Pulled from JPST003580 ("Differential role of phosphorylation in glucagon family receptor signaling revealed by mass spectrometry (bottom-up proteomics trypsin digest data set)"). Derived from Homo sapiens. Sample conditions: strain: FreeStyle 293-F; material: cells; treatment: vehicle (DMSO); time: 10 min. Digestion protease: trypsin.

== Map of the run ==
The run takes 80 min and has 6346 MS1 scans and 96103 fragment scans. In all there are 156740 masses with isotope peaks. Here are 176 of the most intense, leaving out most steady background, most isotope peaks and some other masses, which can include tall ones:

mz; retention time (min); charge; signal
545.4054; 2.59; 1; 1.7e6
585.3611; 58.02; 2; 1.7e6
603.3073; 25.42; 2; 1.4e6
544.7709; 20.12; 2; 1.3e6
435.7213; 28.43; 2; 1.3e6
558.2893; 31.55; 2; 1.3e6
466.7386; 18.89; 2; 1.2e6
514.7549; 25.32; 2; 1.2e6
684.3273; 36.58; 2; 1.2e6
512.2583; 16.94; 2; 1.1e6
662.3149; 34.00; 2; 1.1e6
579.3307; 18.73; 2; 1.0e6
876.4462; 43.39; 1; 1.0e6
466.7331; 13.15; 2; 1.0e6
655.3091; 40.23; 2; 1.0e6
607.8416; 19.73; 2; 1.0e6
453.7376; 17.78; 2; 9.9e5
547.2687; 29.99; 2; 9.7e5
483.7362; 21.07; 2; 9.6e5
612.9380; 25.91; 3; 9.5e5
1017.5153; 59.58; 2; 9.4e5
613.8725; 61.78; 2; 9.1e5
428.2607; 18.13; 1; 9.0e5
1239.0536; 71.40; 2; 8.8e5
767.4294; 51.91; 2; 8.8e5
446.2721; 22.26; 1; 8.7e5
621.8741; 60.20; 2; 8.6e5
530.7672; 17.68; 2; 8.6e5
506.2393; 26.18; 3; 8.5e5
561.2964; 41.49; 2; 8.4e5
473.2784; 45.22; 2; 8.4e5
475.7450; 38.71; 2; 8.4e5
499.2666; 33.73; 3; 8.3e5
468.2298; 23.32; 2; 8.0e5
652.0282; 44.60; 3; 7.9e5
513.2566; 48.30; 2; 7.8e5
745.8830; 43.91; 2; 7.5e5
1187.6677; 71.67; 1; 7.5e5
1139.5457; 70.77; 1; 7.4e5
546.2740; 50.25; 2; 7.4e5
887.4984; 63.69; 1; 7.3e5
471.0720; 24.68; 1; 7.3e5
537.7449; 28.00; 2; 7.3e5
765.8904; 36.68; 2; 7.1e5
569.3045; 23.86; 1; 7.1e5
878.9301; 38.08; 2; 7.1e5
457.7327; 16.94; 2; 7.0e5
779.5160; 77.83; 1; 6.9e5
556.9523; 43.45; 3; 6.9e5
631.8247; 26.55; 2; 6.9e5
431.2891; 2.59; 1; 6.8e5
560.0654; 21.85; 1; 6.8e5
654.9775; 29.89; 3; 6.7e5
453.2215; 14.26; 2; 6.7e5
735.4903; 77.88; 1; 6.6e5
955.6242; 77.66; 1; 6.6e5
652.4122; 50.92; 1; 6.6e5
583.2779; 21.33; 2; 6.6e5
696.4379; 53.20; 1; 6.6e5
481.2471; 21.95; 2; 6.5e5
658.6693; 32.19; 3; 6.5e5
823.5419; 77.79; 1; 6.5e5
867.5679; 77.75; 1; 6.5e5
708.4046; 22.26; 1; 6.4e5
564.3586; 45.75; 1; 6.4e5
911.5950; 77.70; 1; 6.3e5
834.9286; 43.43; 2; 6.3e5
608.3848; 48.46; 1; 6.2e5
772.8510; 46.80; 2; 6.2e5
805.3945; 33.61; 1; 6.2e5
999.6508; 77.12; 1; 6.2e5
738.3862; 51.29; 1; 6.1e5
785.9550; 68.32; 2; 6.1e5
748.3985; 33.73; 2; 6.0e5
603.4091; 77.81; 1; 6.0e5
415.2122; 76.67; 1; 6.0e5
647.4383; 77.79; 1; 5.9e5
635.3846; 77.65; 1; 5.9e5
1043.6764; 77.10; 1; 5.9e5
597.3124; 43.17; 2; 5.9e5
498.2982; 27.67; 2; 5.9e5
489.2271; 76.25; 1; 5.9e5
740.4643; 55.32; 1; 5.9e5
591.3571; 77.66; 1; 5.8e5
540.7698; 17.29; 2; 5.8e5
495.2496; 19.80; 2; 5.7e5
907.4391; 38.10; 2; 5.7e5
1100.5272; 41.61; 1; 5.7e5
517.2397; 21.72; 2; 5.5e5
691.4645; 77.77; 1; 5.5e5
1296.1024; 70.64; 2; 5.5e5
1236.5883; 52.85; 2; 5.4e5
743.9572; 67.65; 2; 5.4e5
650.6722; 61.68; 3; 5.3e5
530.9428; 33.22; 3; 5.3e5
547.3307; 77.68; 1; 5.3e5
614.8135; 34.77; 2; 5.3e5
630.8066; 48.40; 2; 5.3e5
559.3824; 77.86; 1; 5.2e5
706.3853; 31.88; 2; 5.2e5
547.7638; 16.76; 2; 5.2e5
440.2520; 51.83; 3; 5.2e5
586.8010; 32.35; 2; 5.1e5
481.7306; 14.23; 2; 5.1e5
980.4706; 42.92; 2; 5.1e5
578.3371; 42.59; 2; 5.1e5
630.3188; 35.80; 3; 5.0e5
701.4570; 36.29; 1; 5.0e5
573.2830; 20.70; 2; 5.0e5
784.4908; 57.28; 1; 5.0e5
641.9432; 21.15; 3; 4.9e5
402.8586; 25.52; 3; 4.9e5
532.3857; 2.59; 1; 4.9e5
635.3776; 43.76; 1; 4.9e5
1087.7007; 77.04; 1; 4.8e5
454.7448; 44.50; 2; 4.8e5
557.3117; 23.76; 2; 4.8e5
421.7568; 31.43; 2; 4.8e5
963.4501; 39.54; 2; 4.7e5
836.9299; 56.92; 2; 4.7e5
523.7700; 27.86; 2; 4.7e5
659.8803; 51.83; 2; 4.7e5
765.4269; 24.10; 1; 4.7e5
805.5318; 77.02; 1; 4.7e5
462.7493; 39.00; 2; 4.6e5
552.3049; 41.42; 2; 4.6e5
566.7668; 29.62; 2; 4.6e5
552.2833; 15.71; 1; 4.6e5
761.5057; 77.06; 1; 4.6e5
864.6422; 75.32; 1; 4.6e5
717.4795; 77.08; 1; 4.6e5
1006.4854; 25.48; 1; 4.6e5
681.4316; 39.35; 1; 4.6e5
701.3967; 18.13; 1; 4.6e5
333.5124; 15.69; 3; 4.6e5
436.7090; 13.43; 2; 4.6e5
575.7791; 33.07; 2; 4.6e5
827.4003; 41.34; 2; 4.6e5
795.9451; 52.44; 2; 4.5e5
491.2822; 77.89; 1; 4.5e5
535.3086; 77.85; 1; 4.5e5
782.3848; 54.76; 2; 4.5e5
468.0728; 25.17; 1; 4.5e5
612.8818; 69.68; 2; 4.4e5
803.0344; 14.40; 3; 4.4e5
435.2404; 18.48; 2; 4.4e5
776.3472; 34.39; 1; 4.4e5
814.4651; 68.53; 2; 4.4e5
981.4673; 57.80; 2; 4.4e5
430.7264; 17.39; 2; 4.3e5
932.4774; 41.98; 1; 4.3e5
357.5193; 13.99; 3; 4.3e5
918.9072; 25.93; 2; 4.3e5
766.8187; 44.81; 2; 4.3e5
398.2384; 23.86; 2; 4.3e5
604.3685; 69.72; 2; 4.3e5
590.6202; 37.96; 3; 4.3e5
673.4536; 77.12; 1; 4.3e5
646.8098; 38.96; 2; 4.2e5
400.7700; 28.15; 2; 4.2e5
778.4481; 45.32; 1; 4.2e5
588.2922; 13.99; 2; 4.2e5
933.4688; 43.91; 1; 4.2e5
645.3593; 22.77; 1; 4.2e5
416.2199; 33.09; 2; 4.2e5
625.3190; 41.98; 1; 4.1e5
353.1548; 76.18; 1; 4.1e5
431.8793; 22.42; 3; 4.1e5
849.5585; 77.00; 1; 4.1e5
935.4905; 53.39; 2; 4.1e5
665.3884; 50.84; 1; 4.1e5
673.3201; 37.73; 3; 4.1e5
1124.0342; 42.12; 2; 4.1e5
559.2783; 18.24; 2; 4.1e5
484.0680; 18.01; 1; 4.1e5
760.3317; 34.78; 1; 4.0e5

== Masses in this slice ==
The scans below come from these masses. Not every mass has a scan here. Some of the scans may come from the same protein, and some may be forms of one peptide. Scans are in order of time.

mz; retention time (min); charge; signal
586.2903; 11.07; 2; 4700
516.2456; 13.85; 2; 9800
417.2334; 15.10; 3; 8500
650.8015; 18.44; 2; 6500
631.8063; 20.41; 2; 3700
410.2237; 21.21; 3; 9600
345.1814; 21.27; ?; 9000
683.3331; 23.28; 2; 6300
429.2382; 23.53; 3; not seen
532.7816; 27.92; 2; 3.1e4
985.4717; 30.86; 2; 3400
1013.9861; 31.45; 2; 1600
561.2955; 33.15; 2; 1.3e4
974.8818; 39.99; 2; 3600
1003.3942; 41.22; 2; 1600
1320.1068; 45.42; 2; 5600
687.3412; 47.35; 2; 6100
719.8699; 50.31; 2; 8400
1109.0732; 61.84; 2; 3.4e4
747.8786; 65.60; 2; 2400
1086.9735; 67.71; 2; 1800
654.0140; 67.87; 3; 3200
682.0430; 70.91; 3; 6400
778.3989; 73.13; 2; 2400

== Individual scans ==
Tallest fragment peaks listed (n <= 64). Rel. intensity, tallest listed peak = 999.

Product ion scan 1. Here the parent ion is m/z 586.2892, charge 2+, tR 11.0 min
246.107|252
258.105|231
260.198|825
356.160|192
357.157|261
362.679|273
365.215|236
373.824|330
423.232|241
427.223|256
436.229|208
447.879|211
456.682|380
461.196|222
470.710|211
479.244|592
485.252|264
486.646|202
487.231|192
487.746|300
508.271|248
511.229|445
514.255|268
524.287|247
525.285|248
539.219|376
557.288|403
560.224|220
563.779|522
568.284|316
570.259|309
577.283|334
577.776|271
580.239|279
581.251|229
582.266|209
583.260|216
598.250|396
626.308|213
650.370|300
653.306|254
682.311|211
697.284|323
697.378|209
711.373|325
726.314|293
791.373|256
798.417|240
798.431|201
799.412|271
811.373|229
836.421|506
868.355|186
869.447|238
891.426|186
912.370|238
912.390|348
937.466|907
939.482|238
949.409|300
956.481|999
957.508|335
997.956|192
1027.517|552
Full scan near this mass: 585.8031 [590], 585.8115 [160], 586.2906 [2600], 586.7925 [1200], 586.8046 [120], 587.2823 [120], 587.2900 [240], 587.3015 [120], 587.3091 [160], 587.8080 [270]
Peak assignments: 260.20: y(2) +IK; 711.37: y(6); 798.42: y(7) +S; 869.45: y(8) +A; 956.48: y(9) +S; 1027.52: y(10) +A; 514.26: y(10)++; 461.20: b(5); 598.25: b(6) +H; 726.31: b(7) +Q; 912.39: b(9) +AD; 557.29: y(5)-NH3; 356.16: b(4)-H2O; 580.24: b(6)-H2O; 570.26: a(6); 577.28: precursor-H2O++; 577.78: precursor-NH3++; 246.11: int SAS
Rank 1: (cam)-SASASHQADIK, 80%; something unlisted, 20%
Protein: Delta(14)-sterol reductase LBR (LBR, Q14739), if the peptide is right

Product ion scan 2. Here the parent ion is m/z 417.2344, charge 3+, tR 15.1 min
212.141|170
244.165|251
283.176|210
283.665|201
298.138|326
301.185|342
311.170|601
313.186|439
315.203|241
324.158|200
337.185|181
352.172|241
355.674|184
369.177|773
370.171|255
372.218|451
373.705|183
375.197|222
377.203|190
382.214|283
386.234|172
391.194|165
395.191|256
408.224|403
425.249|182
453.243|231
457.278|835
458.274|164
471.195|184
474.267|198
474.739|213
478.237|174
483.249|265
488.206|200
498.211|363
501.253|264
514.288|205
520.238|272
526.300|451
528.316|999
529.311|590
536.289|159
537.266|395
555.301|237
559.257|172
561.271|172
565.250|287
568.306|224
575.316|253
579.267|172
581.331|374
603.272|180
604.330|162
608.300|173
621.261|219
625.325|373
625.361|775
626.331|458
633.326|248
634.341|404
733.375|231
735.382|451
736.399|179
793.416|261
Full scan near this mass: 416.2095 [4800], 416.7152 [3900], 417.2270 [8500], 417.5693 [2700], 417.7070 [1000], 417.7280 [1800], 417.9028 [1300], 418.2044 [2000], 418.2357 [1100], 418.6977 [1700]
Peak assignments: 244.17: y(2) +PK; 315.20: y(3) +A; 386.23: y(4) +A; 457.28: y(5) +A; 528.32: y(6) +A; 625.36: y(7) +P; 313.19: y(7)++; 425.25: b(4); 625.33: b(6) +EA; 793.42: b(8) +PA; 337.19: b(3)-NH3; 408.22: b(4)-NH3; 536.29: b(5)-H2O; 537.27: b(5)-NH3; 608.30: b(6)-NH3; 298.14: int PAE; 311.17: int APAA; 369.18: int PAEA
Rank 1: (cam)-AKPAEAPAAAAPK, 65%; something unlisted, 35%
Protein: Dihydrolipoyllysine-residue succinyltransferase component of 2-oxoglutarate dehydrogenase complex, mitochondrial (DLST, P36957), if the peptide is right

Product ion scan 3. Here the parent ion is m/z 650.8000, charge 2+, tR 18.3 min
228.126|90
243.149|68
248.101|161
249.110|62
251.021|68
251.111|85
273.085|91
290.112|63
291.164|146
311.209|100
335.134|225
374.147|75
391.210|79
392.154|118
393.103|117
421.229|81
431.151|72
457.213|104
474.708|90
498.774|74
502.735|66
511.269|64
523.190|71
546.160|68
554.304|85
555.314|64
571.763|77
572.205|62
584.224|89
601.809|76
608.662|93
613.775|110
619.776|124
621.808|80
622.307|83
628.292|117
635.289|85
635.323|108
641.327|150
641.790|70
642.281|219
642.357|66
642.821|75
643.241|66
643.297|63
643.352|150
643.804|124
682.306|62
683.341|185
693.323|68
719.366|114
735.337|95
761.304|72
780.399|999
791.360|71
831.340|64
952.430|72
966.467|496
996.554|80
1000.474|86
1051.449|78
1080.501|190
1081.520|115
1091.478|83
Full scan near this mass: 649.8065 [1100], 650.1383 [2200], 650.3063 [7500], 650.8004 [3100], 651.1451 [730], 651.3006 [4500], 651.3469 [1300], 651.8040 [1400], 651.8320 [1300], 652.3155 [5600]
Peak assignments: 554.30: y(4); 683.34: y(5) +E; 780.40: y(6) +P; 966.47: y(8) +GE; 1080.50: y(9) +N; 335.13: b(2) +(cam)-YN; 392.15: b(3) +G; 374.15: b(3)-H2O; 641.79: precursor-H2O++; 642.28: precursor-NH3++
Rank 1: (cam)-YNGEPEHIER, 80%; something unlisted, 20%
Protein: Delta(14)-sterol reductase LBR (LBR, Q14739), if the peptide is right

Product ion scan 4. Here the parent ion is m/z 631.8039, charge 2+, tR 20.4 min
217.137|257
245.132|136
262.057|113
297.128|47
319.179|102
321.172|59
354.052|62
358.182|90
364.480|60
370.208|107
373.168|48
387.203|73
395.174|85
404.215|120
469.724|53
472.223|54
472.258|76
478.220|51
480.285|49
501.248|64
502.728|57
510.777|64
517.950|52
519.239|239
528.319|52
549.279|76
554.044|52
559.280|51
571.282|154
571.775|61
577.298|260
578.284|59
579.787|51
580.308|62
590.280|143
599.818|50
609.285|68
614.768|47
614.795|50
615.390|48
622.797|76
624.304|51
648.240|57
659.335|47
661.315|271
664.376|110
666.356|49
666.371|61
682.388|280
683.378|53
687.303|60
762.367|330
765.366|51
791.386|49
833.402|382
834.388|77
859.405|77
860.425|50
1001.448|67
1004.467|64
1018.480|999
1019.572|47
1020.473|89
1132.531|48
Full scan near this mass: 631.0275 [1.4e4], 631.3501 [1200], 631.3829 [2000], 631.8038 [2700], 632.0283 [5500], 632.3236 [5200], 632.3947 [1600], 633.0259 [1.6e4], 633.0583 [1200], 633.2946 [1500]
Peak assignments: 404.22: y(3) +QEK; 519.24: y(4) +D; 590.28: y(5) +A; 661.32: y(6) +A; 762.37: y(7) +T; 833.40: y(8) +A; 1018.48: y(10) +GQ; 245.13: b(2) +MI; 501.25: b(5) +GQA; 859.41: b(9); 373.17: y(7)-NH3++; 472.22: y(9)-H2O++; 1001.45: y(10)-NH3; 217.14: a(2); 622.80: precursor-H2O++; 370.21: int IGQA
Rank 1: MIGQATAADQEK, 99%
Protein: Protein AF1q (MLLT11, Q13015)

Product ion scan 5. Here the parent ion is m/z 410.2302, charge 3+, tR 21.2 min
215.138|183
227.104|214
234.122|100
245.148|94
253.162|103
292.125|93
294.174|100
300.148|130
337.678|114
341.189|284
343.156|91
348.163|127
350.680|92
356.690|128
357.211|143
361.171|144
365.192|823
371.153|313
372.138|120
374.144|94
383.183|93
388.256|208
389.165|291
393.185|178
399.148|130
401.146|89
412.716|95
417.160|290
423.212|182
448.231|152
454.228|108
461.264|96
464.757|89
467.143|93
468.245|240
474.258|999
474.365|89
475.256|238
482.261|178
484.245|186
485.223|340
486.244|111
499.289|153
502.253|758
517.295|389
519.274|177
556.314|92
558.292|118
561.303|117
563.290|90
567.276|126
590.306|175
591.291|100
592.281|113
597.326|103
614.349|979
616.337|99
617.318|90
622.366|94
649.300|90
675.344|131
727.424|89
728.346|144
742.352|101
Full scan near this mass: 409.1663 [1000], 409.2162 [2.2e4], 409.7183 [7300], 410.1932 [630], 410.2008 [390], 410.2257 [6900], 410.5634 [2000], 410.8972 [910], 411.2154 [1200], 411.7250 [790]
Peak assignments: 388.26: y(3) +IQK; 517.30: y(4) +E; 614.35: y(5) +P; 727.42: y(6) +L; 558.29: y(9)++ +HNH; 365.19: b(3) +IHN; 502.25: b(4) +H; 499.29: y(4)-H2O; 348.16: b(3)-NH3; 484.25: b(4)-H2O; 485.22: b(4)-NH3; 597.33: b(5)-H2O; 474.26: a(4); 389.17: int HNH; 468.25: int PEIQ
Rank 1: IHNHLPEIQK, 99%
Protein: Mitochondrial inner membrane protein OXA1L (OXA1L, Q15070)

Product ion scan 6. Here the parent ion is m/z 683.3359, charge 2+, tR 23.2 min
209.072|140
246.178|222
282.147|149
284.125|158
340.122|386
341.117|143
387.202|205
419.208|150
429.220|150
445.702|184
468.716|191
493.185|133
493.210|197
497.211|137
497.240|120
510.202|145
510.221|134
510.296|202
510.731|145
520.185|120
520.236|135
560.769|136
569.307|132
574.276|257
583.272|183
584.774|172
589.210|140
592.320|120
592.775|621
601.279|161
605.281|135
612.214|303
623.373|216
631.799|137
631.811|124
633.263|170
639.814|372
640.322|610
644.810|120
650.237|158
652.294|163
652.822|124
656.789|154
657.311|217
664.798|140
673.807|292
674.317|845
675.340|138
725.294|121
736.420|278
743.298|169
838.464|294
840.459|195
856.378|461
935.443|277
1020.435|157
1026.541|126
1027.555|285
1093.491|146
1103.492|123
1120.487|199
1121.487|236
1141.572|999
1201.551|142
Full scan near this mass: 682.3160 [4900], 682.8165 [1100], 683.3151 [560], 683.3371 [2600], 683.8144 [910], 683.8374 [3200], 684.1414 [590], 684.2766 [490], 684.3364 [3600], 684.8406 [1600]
Peak assignments: 246.18: y(2) +VK; 510.30: y(4) +YT; 623.37: y(5) +L; 838.46: y(7) +SQ; 1026.54: y(9) +ST; 1141.57: y(10) +D; 639.81: y(11)++ +H; 340.12: b(3) +SHD; 743.30: b(7); 856.38: b(8) +L; 510.22: b(9)++ +Y; 1120.49: b(10) +T; 510.20: b(5)-H2O; 725.29: b(7)-H2O; 1201.55: b(11)-H2O; 601.28: b(11)-H2O++; 1121.49: b(10) isotope
Rank 1: SHDSTSQLYTVK, 99%
Protein: Delta(14)-sterol reductase LBR (LBR, Q14739)

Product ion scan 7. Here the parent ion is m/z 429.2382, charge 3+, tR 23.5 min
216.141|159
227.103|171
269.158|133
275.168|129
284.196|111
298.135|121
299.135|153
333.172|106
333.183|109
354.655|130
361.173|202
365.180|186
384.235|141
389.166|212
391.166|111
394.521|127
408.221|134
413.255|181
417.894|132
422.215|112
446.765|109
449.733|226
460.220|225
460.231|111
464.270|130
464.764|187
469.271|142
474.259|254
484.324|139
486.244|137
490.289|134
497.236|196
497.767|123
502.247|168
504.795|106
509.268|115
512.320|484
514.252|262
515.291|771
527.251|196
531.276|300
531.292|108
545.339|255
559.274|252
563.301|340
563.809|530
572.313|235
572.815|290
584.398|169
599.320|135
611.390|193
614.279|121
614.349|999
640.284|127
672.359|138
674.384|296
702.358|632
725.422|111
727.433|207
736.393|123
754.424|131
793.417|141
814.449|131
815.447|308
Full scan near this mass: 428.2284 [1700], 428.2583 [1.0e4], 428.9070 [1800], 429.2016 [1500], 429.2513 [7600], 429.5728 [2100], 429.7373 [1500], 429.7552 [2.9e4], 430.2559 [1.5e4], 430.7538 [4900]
Peak assignments: 275.17: y(2) +QK; 614.35: y(5) +PEI; 727.43: y(6) +L; 422.22: b(3) +(cam)-IHN; 559.27: b(4) +H; 672.36: b(5) +L; 449.73: b(7)++ +PE; 497.77: b(8)-NH3++; 531.28: a(4)
Rank 1: (cam)-IHNHLPEIQK, 20%; IH(cam)NHLPEIQK, 15%; something unlisted, 65%
Protein: Mitochondrial inner membrane protein OXA1L (OXA1L, Q15070), if the peptide is right

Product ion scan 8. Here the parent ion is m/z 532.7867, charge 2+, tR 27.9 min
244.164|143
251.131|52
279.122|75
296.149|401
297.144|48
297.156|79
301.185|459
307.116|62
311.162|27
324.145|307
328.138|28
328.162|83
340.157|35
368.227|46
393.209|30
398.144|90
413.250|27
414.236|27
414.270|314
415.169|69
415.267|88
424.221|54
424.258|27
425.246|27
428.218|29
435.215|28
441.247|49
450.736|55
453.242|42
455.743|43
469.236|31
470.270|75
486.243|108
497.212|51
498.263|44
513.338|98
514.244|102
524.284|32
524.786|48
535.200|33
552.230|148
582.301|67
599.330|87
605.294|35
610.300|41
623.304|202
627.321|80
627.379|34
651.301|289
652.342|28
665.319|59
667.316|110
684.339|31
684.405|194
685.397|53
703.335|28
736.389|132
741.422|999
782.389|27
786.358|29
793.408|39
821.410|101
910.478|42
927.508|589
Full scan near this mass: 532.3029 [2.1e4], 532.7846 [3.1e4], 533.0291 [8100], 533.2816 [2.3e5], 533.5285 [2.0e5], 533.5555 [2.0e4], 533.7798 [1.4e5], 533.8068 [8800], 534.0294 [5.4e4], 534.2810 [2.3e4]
Peak assignments: 244.16: y(2) +PK; 301.19: y(3) +G; 414.27: y(4) +L; 513.34: y(5) +V; 627.38: y(6) +N; 684.41: y(7) +G; 741.42: y(8) +G; 927.51: y(9) +W; 324.15: b(2) +HW; 552.23: b(5) +GGN; 651.30: b(6) +V; 821.41: b(8) +LG; 910.48: y(9)-NH3; 455.74: y(9)-NH3++; 535.20: b(5)-NH3; 296.15: a(2); 623.30: a(6); 793.41: a(8); 328.16: int GGNV; 415.17: int WGGN
Rank 1: HWGGNVLGPK, 99%
Protein: Large ribosomal subunit protein eL8 (RPL7A, P62424)

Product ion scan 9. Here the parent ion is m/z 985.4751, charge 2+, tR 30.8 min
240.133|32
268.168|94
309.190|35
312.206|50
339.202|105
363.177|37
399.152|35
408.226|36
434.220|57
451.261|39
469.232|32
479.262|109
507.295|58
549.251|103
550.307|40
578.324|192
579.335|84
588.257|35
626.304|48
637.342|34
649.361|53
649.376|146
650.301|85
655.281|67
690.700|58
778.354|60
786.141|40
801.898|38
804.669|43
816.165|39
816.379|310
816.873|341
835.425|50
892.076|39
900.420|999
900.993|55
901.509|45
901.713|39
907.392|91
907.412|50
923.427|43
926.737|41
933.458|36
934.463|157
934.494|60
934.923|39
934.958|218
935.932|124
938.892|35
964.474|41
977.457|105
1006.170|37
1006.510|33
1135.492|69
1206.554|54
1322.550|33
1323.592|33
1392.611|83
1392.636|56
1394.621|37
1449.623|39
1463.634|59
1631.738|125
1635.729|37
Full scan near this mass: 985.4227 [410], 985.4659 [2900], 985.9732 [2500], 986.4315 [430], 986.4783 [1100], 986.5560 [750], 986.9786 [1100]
Peak assignments: 434.22: y(4); 549.25: y(5) +D; 650.30: y(6) +T; 778.35: y(7) +Q; 907.39: y(8) +E; 1135.49: y(10) +EV; 1206.55: y(11) +A; 1392.61: y(13) +AD; 1463.63: y(14) +A; 1631.74: y(16) +PA; 816.38: y(16)++; 900.42: y(18)++ +PA; 935.93: y(19)++ +A; 268.17: b(3) +VAP; 339.20: b(4) +A; 507.30: b(6) +PA; 578.32: b(7) +A; 649.36: b(8) +A; 835.43: b(10) +DA; 964.47: b(11) +E; 240.13: int APA; 408.23: int PAPAA; 479.26: int PAPAAA; 816.87: y(16)++ isotope
Rank 1: VAPAPAAADAEVEQTDAESK, 99%
Protein: A-kinase anchor protein 8 (AKAP8, O43823)

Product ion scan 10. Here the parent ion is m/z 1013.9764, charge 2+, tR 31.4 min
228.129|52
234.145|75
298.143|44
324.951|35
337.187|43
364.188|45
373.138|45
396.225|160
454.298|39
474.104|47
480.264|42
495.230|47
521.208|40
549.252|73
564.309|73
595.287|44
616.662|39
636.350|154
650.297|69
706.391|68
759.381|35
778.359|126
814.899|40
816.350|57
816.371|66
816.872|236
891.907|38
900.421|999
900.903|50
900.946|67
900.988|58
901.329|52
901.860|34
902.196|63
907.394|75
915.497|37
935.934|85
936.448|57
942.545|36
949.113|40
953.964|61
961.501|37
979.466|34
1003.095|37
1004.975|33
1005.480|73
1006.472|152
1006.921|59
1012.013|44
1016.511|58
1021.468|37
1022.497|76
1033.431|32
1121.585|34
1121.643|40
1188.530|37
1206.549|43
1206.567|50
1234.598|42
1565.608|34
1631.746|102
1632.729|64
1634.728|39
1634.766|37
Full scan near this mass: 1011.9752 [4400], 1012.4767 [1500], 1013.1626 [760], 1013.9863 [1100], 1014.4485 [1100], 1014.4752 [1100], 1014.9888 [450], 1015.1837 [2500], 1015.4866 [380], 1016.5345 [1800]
Relative to scan 9, the neutral mass is about 57.00 Da heavier. Shared peaks include scan 9's y(6), y(7), y(8), y(11), y(16), y(16)++, y(18)++ and y(19)++. Shifted by that mass: that scan's b(6) to 564.31.
Peak assignments: 234.15: y(2) +SK; 549.25: y(5) +DAE; 650.30: y(6) +T; 778.36: y(7) +Q; 907.39: y(8) +E; 1006.47: y(9) +V; 1206.55: y(11) +AE; 1631.75: y(16); 816.37: y(16)++; 900.42: y(18)++ +PA; 935.93: y(19)++ +A; 396.23: b(4); 564.31: b(6) +PA; 706.39: b(8) +AA; 1188.53: y(11)-H2O; 891.91: y(18)-NH3++; 1004.98: precursor-H2O++; 1005.48: precursor-NH3++; 337.19: int APAP
Rank 1: (cam)-VAPAPAAADAEVEQTDAESK, 90%
Protein: A-kinase anchor protein 8 (AKAP8, O43823)

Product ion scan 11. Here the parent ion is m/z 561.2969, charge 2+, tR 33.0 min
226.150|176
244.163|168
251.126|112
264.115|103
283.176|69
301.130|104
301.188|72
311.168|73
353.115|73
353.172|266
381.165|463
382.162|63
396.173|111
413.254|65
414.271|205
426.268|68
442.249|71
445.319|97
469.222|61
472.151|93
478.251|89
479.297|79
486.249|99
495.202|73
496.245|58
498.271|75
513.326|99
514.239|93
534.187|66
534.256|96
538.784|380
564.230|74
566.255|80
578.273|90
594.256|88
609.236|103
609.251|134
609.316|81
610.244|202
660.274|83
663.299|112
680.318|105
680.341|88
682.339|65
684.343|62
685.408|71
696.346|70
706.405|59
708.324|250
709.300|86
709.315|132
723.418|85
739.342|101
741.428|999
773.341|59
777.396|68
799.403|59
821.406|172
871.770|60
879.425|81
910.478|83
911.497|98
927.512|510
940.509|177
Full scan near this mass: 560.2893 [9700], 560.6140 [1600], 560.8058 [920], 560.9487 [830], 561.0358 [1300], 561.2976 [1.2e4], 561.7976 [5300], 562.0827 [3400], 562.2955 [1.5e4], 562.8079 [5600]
Against scan 8, this peptide measures about 57.02 Da heavier. Recurring here: that scan's y(2), y(3), y(4), y(8) and y(9). Shifted by that mass: scan 8's b(2) to 381.17, b(5) to 609.25, b(6) to 708.32.
Peak assignments: 244.16: y(2) +PK; 301.19: y(3) +G; 414.27: y(4) +L; 741.43: y(8); 927.51: y(9) +W; 381.17: b(2) +(cam)-HW; 495.20: b(4) +GG; 609.25: b(5) +N; 708.32: b(6) +V; 821.41: b(7) +L; 283.18: y(3)-H2O; 910.48: y(9)-NH3; 353.17: a(2); 301.13: int WGG
Rank 1: (cam)-HWGGNVLGPK, 60%; H(cam)WGGNVLGPK, 30%
Protein: Large ribosomal subunit protein eL8 (RPL7A, P62424)

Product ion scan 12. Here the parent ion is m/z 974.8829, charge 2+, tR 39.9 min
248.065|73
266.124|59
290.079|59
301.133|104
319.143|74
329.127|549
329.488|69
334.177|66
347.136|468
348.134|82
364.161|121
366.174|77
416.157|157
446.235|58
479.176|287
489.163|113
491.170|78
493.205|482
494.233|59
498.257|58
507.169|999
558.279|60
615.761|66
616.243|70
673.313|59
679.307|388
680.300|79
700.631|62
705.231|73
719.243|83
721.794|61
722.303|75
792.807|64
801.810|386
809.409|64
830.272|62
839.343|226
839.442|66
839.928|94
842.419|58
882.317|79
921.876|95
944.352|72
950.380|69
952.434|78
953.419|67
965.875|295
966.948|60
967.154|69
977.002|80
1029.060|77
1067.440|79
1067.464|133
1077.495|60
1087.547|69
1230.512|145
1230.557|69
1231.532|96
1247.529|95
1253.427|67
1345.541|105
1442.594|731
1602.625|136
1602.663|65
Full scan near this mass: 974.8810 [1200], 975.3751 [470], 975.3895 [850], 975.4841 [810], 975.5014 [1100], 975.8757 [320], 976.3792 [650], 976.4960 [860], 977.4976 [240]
Peak assignments: 493.21: y(4); 679.31: y(6) +SV; 839.34: y(7) +C(cam); 952.43: y(8) +L; 1067.44: y(9) +D; 1230.51: y(10) +Y; 615.76: y(10)++; 1345.54: y(11) +D; 1442.59: y(12) +P; 721.79: y(12)++; 1602.63: y(13) +C(cam); 801.81: y(13)++; 248.07: b(2) +C(cam)S; 347.14: b(3) +V; 507.17: b(4) +C(cam); 719.24: b(6) +PD; 882.32: b(7) +Y; 792.81: y(13)-H2O++; 329.13: b(3)-H2O; 489.16: b(4)-H2O; 319.14: a(3); 479.18: a(4); 965.88: precursor-H2O++; 290.08: int C(cam)E
Rank 1: C(cam)SVC(cam)PDYDLC(cam)SVC(cam)EGK, 98%
Protein: Sequestosome-1 (SQSTM1, Q13501)

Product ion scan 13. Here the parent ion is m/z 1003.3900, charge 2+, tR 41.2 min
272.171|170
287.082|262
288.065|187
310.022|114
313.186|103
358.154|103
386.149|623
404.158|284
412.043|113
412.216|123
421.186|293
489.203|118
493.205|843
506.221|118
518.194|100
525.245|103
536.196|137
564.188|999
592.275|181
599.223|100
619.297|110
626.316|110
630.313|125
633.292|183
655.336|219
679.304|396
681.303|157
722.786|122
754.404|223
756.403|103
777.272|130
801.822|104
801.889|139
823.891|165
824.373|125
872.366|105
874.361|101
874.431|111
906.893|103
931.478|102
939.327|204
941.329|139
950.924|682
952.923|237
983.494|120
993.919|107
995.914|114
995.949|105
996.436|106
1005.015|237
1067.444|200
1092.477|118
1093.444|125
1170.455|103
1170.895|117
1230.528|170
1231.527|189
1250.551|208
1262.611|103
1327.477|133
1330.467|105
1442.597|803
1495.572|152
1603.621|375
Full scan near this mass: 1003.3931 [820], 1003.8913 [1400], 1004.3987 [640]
Peak assignments: 493.21: y(4); 592.28: y(5) +V; 679.30: y(6) +S; 1067.44: y(9) +DLC(cam); 1442.60: y(12) +PDY; 801.82: y(13)++ +C(cam); 404.16: b(3) +(cam)-C(cam)SV; 564.19: b(4) +C(cam); 939.33: b(7) +PDY; 1327.48: b(10) +DLC(cam); 287.08: b(2)-H2O; 386.15: b(3)-H2O; 1495.57: b(12)-H2O; 536.20: a(4)
Rank 1: (cam)-C(cam)SVC(cam)PDYDLC(cam)SVC(cam)EGK, 40%; something unlisted, 60%
Protein: Sequestosome-1 (SQSTM1, Q13501), if the peptide is right

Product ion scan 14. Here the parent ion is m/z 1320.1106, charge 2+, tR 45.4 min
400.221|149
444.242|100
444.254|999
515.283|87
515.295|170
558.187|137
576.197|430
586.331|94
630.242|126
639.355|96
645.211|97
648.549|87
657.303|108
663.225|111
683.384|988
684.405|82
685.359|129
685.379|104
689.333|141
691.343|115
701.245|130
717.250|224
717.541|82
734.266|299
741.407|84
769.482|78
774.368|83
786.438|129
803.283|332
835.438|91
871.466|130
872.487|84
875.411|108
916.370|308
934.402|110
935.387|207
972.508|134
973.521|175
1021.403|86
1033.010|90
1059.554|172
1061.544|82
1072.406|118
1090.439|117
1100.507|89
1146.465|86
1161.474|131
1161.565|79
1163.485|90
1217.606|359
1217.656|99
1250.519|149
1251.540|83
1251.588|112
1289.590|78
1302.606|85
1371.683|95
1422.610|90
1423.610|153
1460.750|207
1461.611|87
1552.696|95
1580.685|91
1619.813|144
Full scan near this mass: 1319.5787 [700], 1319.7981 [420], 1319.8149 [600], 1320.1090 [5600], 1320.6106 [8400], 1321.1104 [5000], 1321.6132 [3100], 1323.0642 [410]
Peak assignments: 444.25: y(4); 515.30: y(5) +A; 586.33: y(6) +A; 683.38: y(7) +P; 871.47: y(9) +ST; 972.51: y(10) +T; 1059.55: y(11) +S; 1217.61: y(13) +GT; 1460.75: y(16) +AAT; 576.20: b(5); 663.23: b(6) +S; 734.27: b(7) +A; 1021.40: b(10) +SLS; 1250.52: b(13) +SAA; 1422.61: b(15) +AT; 1580.69: b(17) +GT; 1371.68: y(15)-H2O; 558.19: b(5)-H2O; 645.21: b(6)-H2O; 803.28: b(8)-H2O; 916.37: b(9)-H2O; 1090.44: b(11)-H2O; 1161.47: b(12)-H2O; 1461.61: b(16)-H2O; 1423.61: b(15) isotope
Rank 1: (ac)-MEDSASASLSSAAATGTSTSTPAAPTAR, 99%
Protein: Ribosomal L1 domain-containing protein 1 (RSL1D1, O76021)

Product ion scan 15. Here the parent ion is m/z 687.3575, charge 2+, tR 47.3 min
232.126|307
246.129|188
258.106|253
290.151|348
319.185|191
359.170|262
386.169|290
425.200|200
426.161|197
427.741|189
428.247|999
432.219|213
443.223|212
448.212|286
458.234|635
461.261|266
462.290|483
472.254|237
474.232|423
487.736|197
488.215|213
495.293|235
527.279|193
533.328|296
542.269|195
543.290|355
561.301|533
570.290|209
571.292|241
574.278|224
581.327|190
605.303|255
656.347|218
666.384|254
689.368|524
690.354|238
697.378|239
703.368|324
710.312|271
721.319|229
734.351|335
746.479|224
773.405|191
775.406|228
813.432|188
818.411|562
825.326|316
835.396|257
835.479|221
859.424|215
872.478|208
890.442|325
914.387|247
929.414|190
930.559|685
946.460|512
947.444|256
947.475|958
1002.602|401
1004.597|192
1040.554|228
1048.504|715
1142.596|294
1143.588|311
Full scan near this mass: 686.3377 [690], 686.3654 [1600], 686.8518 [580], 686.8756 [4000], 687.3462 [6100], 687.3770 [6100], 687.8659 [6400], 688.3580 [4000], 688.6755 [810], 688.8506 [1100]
Peak assignments: 232.13: y(2) +VN; 428.25: y(4) +PV; 448.21: b(5); 561.30: b(6) +L; 689.37: b(7) +Q; 818.41: b(8) +E; 946.46: b(9) +Q; 1142.60: b(11) +PV; 359.17: b(4)-H2O; 543.29: b(6)-H2O; 290.15: int AFA
Rank 1: ASAFALQEQPVVN, 99%
Protein: Dihydrolipoyllysine-residue succinyltransferase component of 2-oxoglutarate dehydrogenase complex, mitochondrial (DLST, P36957)

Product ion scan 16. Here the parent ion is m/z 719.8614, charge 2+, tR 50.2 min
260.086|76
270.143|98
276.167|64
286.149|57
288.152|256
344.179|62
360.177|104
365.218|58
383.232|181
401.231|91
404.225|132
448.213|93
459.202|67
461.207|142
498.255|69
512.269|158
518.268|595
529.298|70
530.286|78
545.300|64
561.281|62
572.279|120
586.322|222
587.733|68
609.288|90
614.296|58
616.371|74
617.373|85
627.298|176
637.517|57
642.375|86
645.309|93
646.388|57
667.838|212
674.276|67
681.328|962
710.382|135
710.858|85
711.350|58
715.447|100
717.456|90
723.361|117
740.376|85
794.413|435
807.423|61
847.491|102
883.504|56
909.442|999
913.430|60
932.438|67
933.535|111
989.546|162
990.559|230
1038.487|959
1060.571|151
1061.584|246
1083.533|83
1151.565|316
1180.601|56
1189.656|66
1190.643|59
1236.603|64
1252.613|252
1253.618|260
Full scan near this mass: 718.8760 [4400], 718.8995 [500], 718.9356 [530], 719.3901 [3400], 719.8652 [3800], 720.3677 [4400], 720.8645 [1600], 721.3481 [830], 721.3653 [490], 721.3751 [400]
Peak assignments: 276.17: y(2) +TR; 404.23: y(4) +GA; 518.27: y(5) +N; 681.33: y(6) +Y; 794.41: y(7) +L; 909.44: y(8) +D; 1038.49: y(9) +E; 1151.57: y(10) +L; 1252.61: y(11) +T; 288.15: b(3) +SVT; 530.29: b(5) +LE; 645.31: b(6) +D; 667.84: y(12)-NH3++; 270.14: b(3)-H2O; 383.23: b(4)-H2O; 512.27: b(5)-H2O; 627.30: b(6)-H2O; 740.38: b(7)-H2O; 710.86: precursor-H2O++; 711.35: precursor-NH3++; 344.18: int TLE; 1253.62: y(11) isotope
Rank 1: SVTLEDLYNGATR, 99%
Protein: DnaJ homolog subfamily A member 1 (DNAJA1, P31689)

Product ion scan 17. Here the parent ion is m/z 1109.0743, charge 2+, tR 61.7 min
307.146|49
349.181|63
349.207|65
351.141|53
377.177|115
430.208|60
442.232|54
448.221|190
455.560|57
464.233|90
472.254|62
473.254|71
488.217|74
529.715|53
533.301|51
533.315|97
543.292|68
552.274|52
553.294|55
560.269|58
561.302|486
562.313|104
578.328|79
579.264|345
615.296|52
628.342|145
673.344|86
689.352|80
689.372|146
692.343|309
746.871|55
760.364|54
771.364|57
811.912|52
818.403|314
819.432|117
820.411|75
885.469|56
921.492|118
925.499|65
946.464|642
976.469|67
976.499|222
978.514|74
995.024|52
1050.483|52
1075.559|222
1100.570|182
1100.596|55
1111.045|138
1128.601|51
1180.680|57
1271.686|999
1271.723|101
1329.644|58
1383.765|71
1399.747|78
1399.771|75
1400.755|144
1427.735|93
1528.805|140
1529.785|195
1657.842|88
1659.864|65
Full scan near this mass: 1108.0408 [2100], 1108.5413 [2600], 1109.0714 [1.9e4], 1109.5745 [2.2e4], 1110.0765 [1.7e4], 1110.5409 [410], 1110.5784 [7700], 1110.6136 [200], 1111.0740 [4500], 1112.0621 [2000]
Against scan 15, the neutral mass is about 843.43 Da heavier. Recurring here: scan 15's b(5), b(6), b(7), b(8) and b(9). Moved by the same mass: scan 15's y(2) to 1075.56 (y(10) here), y(4) to 1271.69 (y(12) here).
Peak assignments: 349.21: y(3) +TTK; 464.23: y(4) +D; 579.26: y(5) +D; 692.34: y(6) +I; 976.50: y(9) +NAV; 1075.56: y(10) +V; 1271.69: y(12) +PV; 1399.75: y(13) +Q; 1528.81: y(14) +E; 885.47: y(16)++ +LQ; 377.18: b(4); 448.22: b(5) +A; 561.30: b(6) +L; 689.35: b(7) +Q; 818.40: b(8) +E; 946.46: b(9) +Q; 820.41: y(15)-NH3++; 430.21: b(5)-H2O; 543.29: b(6)-H2O; 1100.57: precursor-NH3++; 442.23: int ALQE
Rank 1: ASAFALQEQPVVNAVIDDTTK, 99%
Protein: Dihydrolipoyllysine-residue succinyltransferase component of 2-oxoglutarate dehydrogenase complex, mitochondrial (DLST, P36957)

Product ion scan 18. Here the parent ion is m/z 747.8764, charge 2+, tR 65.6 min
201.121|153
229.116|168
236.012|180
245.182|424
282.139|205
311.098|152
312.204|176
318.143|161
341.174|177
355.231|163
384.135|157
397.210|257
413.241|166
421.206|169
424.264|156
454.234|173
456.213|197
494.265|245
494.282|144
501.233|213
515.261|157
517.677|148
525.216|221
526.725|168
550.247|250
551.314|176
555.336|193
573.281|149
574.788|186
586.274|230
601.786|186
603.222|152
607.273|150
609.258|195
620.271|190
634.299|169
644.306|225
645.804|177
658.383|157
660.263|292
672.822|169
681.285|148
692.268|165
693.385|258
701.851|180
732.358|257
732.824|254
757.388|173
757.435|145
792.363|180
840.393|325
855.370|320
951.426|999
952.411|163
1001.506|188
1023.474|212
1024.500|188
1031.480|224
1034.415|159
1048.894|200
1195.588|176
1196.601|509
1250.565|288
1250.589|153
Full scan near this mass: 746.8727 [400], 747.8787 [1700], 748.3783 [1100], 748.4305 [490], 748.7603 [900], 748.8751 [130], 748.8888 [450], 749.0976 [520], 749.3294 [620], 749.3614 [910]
Peak assignments: 245.18: y(2) +LL; 1001.51: y(8); 1195.59: y(10) +PP; 229.12: b(2) +DI; 397.21: b(4) +AP; 494.27: b(5) +P; 1250.57: b(11); 355.23: y(3)-H2O; 757.39: y(6)-H2O; 282.14: b(3)-H2O; 201.12: a(2)
Rank 1: DIAPPPEEC(cam)LQLL, 45%; something unlisted, 55%
Protein: Nuclear pore complex protein Nup88 (NUP88, Q99567), if the peptide is right

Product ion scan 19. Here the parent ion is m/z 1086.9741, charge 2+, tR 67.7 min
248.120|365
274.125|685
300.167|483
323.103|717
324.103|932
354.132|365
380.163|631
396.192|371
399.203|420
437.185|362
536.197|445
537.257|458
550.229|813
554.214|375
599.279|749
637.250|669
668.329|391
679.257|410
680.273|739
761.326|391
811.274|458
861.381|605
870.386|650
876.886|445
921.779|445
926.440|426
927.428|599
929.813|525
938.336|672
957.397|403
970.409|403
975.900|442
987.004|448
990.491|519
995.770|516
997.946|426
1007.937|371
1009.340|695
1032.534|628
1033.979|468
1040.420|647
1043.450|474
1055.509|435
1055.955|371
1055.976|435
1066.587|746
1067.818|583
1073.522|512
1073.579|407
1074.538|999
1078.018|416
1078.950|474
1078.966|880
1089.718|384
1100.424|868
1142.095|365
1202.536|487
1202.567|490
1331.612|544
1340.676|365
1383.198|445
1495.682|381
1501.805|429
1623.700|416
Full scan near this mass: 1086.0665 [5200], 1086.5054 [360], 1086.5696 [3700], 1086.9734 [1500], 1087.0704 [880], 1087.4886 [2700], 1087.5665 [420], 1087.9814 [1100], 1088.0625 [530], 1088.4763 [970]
Peak assignments: 323.10: y(3) +C(cam)GS; 550.23: y(5) +NI; 1100.42: y(9); 599.28: b(6); 861.38: b(8) +FD; 1073.52: b(10) +LV; 537.26: b(10)++; 1202.57: b(11) +E; 1331.61: b(12) +E; 1623.70: b(14) +YE; 1055.51: b(10)-H2O
Rank 1: HSSSTVFDLVEEYENIC(cam)GS, 75%; something unlisted, 25%
Protein: Nuclear pore complex protein Nup107 (NUP107, P57740), if the peptide is right

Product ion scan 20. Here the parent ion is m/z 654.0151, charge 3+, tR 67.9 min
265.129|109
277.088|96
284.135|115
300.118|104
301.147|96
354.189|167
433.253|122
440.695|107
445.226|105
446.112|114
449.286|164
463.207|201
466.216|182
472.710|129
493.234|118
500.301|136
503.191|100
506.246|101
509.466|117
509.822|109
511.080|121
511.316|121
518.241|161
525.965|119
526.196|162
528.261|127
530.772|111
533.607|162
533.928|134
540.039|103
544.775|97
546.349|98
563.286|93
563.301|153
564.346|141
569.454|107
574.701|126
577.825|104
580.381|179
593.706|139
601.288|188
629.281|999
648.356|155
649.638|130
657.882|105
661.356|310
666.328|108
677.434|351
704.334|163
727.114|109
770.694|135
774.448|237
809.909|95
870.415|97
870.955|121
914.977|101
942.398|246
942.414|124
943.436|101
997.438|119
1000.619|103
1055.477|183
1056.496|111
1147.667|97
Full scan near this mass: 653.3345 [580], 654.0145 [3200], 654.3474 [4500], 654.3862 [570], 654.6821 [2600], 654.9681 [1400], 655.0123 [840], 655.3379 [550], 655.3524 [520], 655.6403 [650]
Peak assignments: 580.38: y(5); 677.43: y(6) +P; 509.82: y(9)++ +ILD; 1147.67: y(10) +E; 466.22: b(4); 629.28: b(5) +Y; 942.41: b(8) +PSE; 1055.48: b(9) +I; 528.26: b(9)++; 914.98: b(16)++; 774.45: y(7)-H2O; 1000.62: y(9)-H2O; 601.29: a(5); 433.25: int PHVV; 449.29: int HVVL; 518.24: int AWYP
Rank 1: HAAWYPSEILDPHVVLL, 99%
Protein: Nuclear pore complex protein Nup88 (NUP88, Q99567)

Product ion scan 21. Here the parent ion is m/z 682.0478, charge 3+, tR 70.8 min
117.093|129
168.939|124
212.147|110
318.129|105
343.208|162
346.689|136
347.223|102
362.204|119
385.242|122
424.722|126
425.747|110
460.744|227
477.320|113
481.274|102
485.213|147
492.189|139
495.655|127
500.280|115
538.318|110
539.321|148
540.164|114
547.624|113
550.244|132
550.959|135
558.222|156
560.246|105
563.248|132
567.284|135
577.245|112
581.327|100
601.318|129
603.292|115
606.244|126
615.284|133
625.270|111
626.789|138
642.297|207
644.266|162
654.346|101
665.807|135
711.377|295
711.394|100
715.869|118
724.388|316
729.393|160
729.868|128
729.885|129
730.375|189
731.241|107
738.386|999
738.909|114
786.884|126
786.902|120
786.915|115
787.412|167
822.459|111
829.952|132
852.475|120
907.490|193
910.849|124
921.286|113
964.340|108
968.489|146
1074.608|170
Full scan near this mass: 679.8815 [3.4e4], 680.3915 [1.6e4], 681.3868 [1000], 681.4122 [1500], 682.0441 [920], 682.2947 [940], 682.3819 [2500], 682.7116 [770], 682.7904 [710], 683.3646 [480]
Peak assignments: 485.21: b(4); 711.38: b(6) +II; 424.72: b(7)++ +H; 481.27: b(8)++ +L; 1074.61: b(9) +L; 738.39: b(13)++; 786.92: b(14)++ +P; 907.49: b(16)++ +LQ; 729.39: b(13)-H2O++; 729.87: b(13)-NH3++; 385.24: int LLTG; 477.32: int IIHL; 730.38: b(13)-NH3++ isotope; 787.41: b(14)++ isotope
Rank 1: HAFEIIHLLTGENPLQVL, 80%; something unlisted, 20%
Protein: Small ribosomal subunit protein uS7 (RPS5, P46782), if the peptide is right

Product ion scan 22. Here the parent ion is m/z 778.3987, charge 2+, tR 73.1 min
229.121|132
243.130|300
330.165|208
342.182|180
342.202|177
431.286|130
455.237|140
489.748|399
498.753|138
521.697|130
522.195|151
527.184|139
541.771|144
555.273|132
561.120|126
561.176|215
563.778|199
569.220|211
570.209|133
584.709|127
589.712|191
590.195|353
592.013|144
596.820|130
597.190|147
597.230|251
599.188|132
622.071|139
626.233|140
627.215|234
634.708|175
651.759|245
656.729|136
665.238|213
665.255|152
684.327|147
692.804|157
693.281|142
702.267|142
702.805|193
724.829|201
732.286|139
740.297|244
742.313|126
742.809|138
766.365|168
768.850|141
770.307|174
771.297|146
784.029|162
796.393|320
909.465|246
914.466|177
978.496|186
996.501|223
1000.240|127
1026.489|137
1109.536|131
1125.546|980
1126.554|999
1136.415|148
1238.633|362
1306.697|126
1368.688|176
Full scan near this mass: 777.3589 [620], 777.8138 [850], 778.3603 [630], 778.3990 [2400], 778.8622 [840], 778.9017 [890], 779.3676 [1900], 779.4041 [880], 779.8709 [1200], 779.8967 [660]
Peak assignments: 342.18: b(3) +MPI; 796.39: b(7); 909.47: b(8) +L; 996.50: b(9) +S; 1125.55: b(10) +E; 1238.63: b(11) +L; 978.50: b(9)-H2O; 1126.55: b(10) isotope
Rank 1: MPIPELDLSELEGL, 70%; something unlisted, 30%
Protein: Protein AF1q (MLLT11, Q13015), if the peptide is right

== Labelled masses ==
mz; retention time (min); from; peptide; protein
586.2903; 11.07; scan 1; (cam)-SASASHQADIK (uncertain); LBR, if the peptide is right
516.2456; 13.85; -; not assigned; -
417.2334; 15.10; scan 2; (cam)-AKPAEAPAAAAPK (uncertain); DLST, if the peptide is right
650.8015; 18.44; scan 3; (cam)-YNGEPEHIER (uncertain); LBR, if the peptide is right
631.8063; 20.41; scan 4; MIGQATAADQEK; MLLT11
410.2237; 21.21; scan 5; IHNHLPEIQK; OXA1L
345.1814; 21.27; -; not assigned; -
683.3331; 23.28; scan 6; SHDSTSQLYTVK; LBR
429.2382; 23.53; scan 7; (cam)-IHNHLPEIQK (only a guess); OXA1L, if the peptide is right
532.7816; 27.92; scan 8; HWGGNVLGPK; RPL7A
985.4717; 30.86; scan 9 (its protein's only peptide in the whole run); VAPAPAAADAEVEQTDAESK; AKAP8 (rests on one peptide)
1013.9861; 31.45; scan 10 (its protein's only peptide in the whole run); (cam)-VAPAPAAADAEVEQTDAESK; AKAP8 (rests on one peptide)
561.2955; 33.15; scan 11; (cam)-HWGGNVLGPK (site uncertain); RPL7A
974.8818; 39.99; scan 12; C(cam)SVC(cam)PDYDLC(cam)SVC(cam)EGK; SQSTM1
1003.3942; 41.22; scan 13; (cam)-C(cam)SVC(cam)PDYDLC(cam)SVC(cam)EGK (only a guess); SQSTM1, if the peptide is right
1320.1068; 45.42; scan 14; (ac)-MEDSASASLSSAAATGTSTSTPAAPTAR; RSL1D1
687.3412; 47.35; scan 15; ASAFALQEQPVVN; DLST
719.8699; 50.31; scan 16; SVTLEDLYNGATR; DNAJA1
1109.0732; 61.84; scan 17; ASAFALQEQPVVNAVIDDTTK; DLST
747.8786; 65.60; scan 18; DIAPPPEEC(cam)LQLL (only a guess); NUP88, if the peptide is right
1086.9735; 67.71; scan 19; HSSSTVFDLVEEYENIC(cam)GS (uncertain); NUP107, if the peptide is right
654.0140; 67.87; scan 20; HAAWYPSEILDPHVVLL; NUP88
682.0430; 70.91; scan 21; HAFEIIHLLTGENPLQVL (uncertain); RPS5, if the peptide is right
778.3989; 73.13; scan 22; MPIPELDLSELEGL (uncertain); MLLT11, if the peptide is right

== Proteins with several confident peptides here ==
- Scans 15 and 17: 2 peptides of Dihydrolipoyllysine-residue succinyltransferase component of 2-oxoglutarate dehydrogenase complex, mitochondrial (DLST, P36957). These scans cover residues 287-307 of its 453 residues. Scan 2 may belong here too.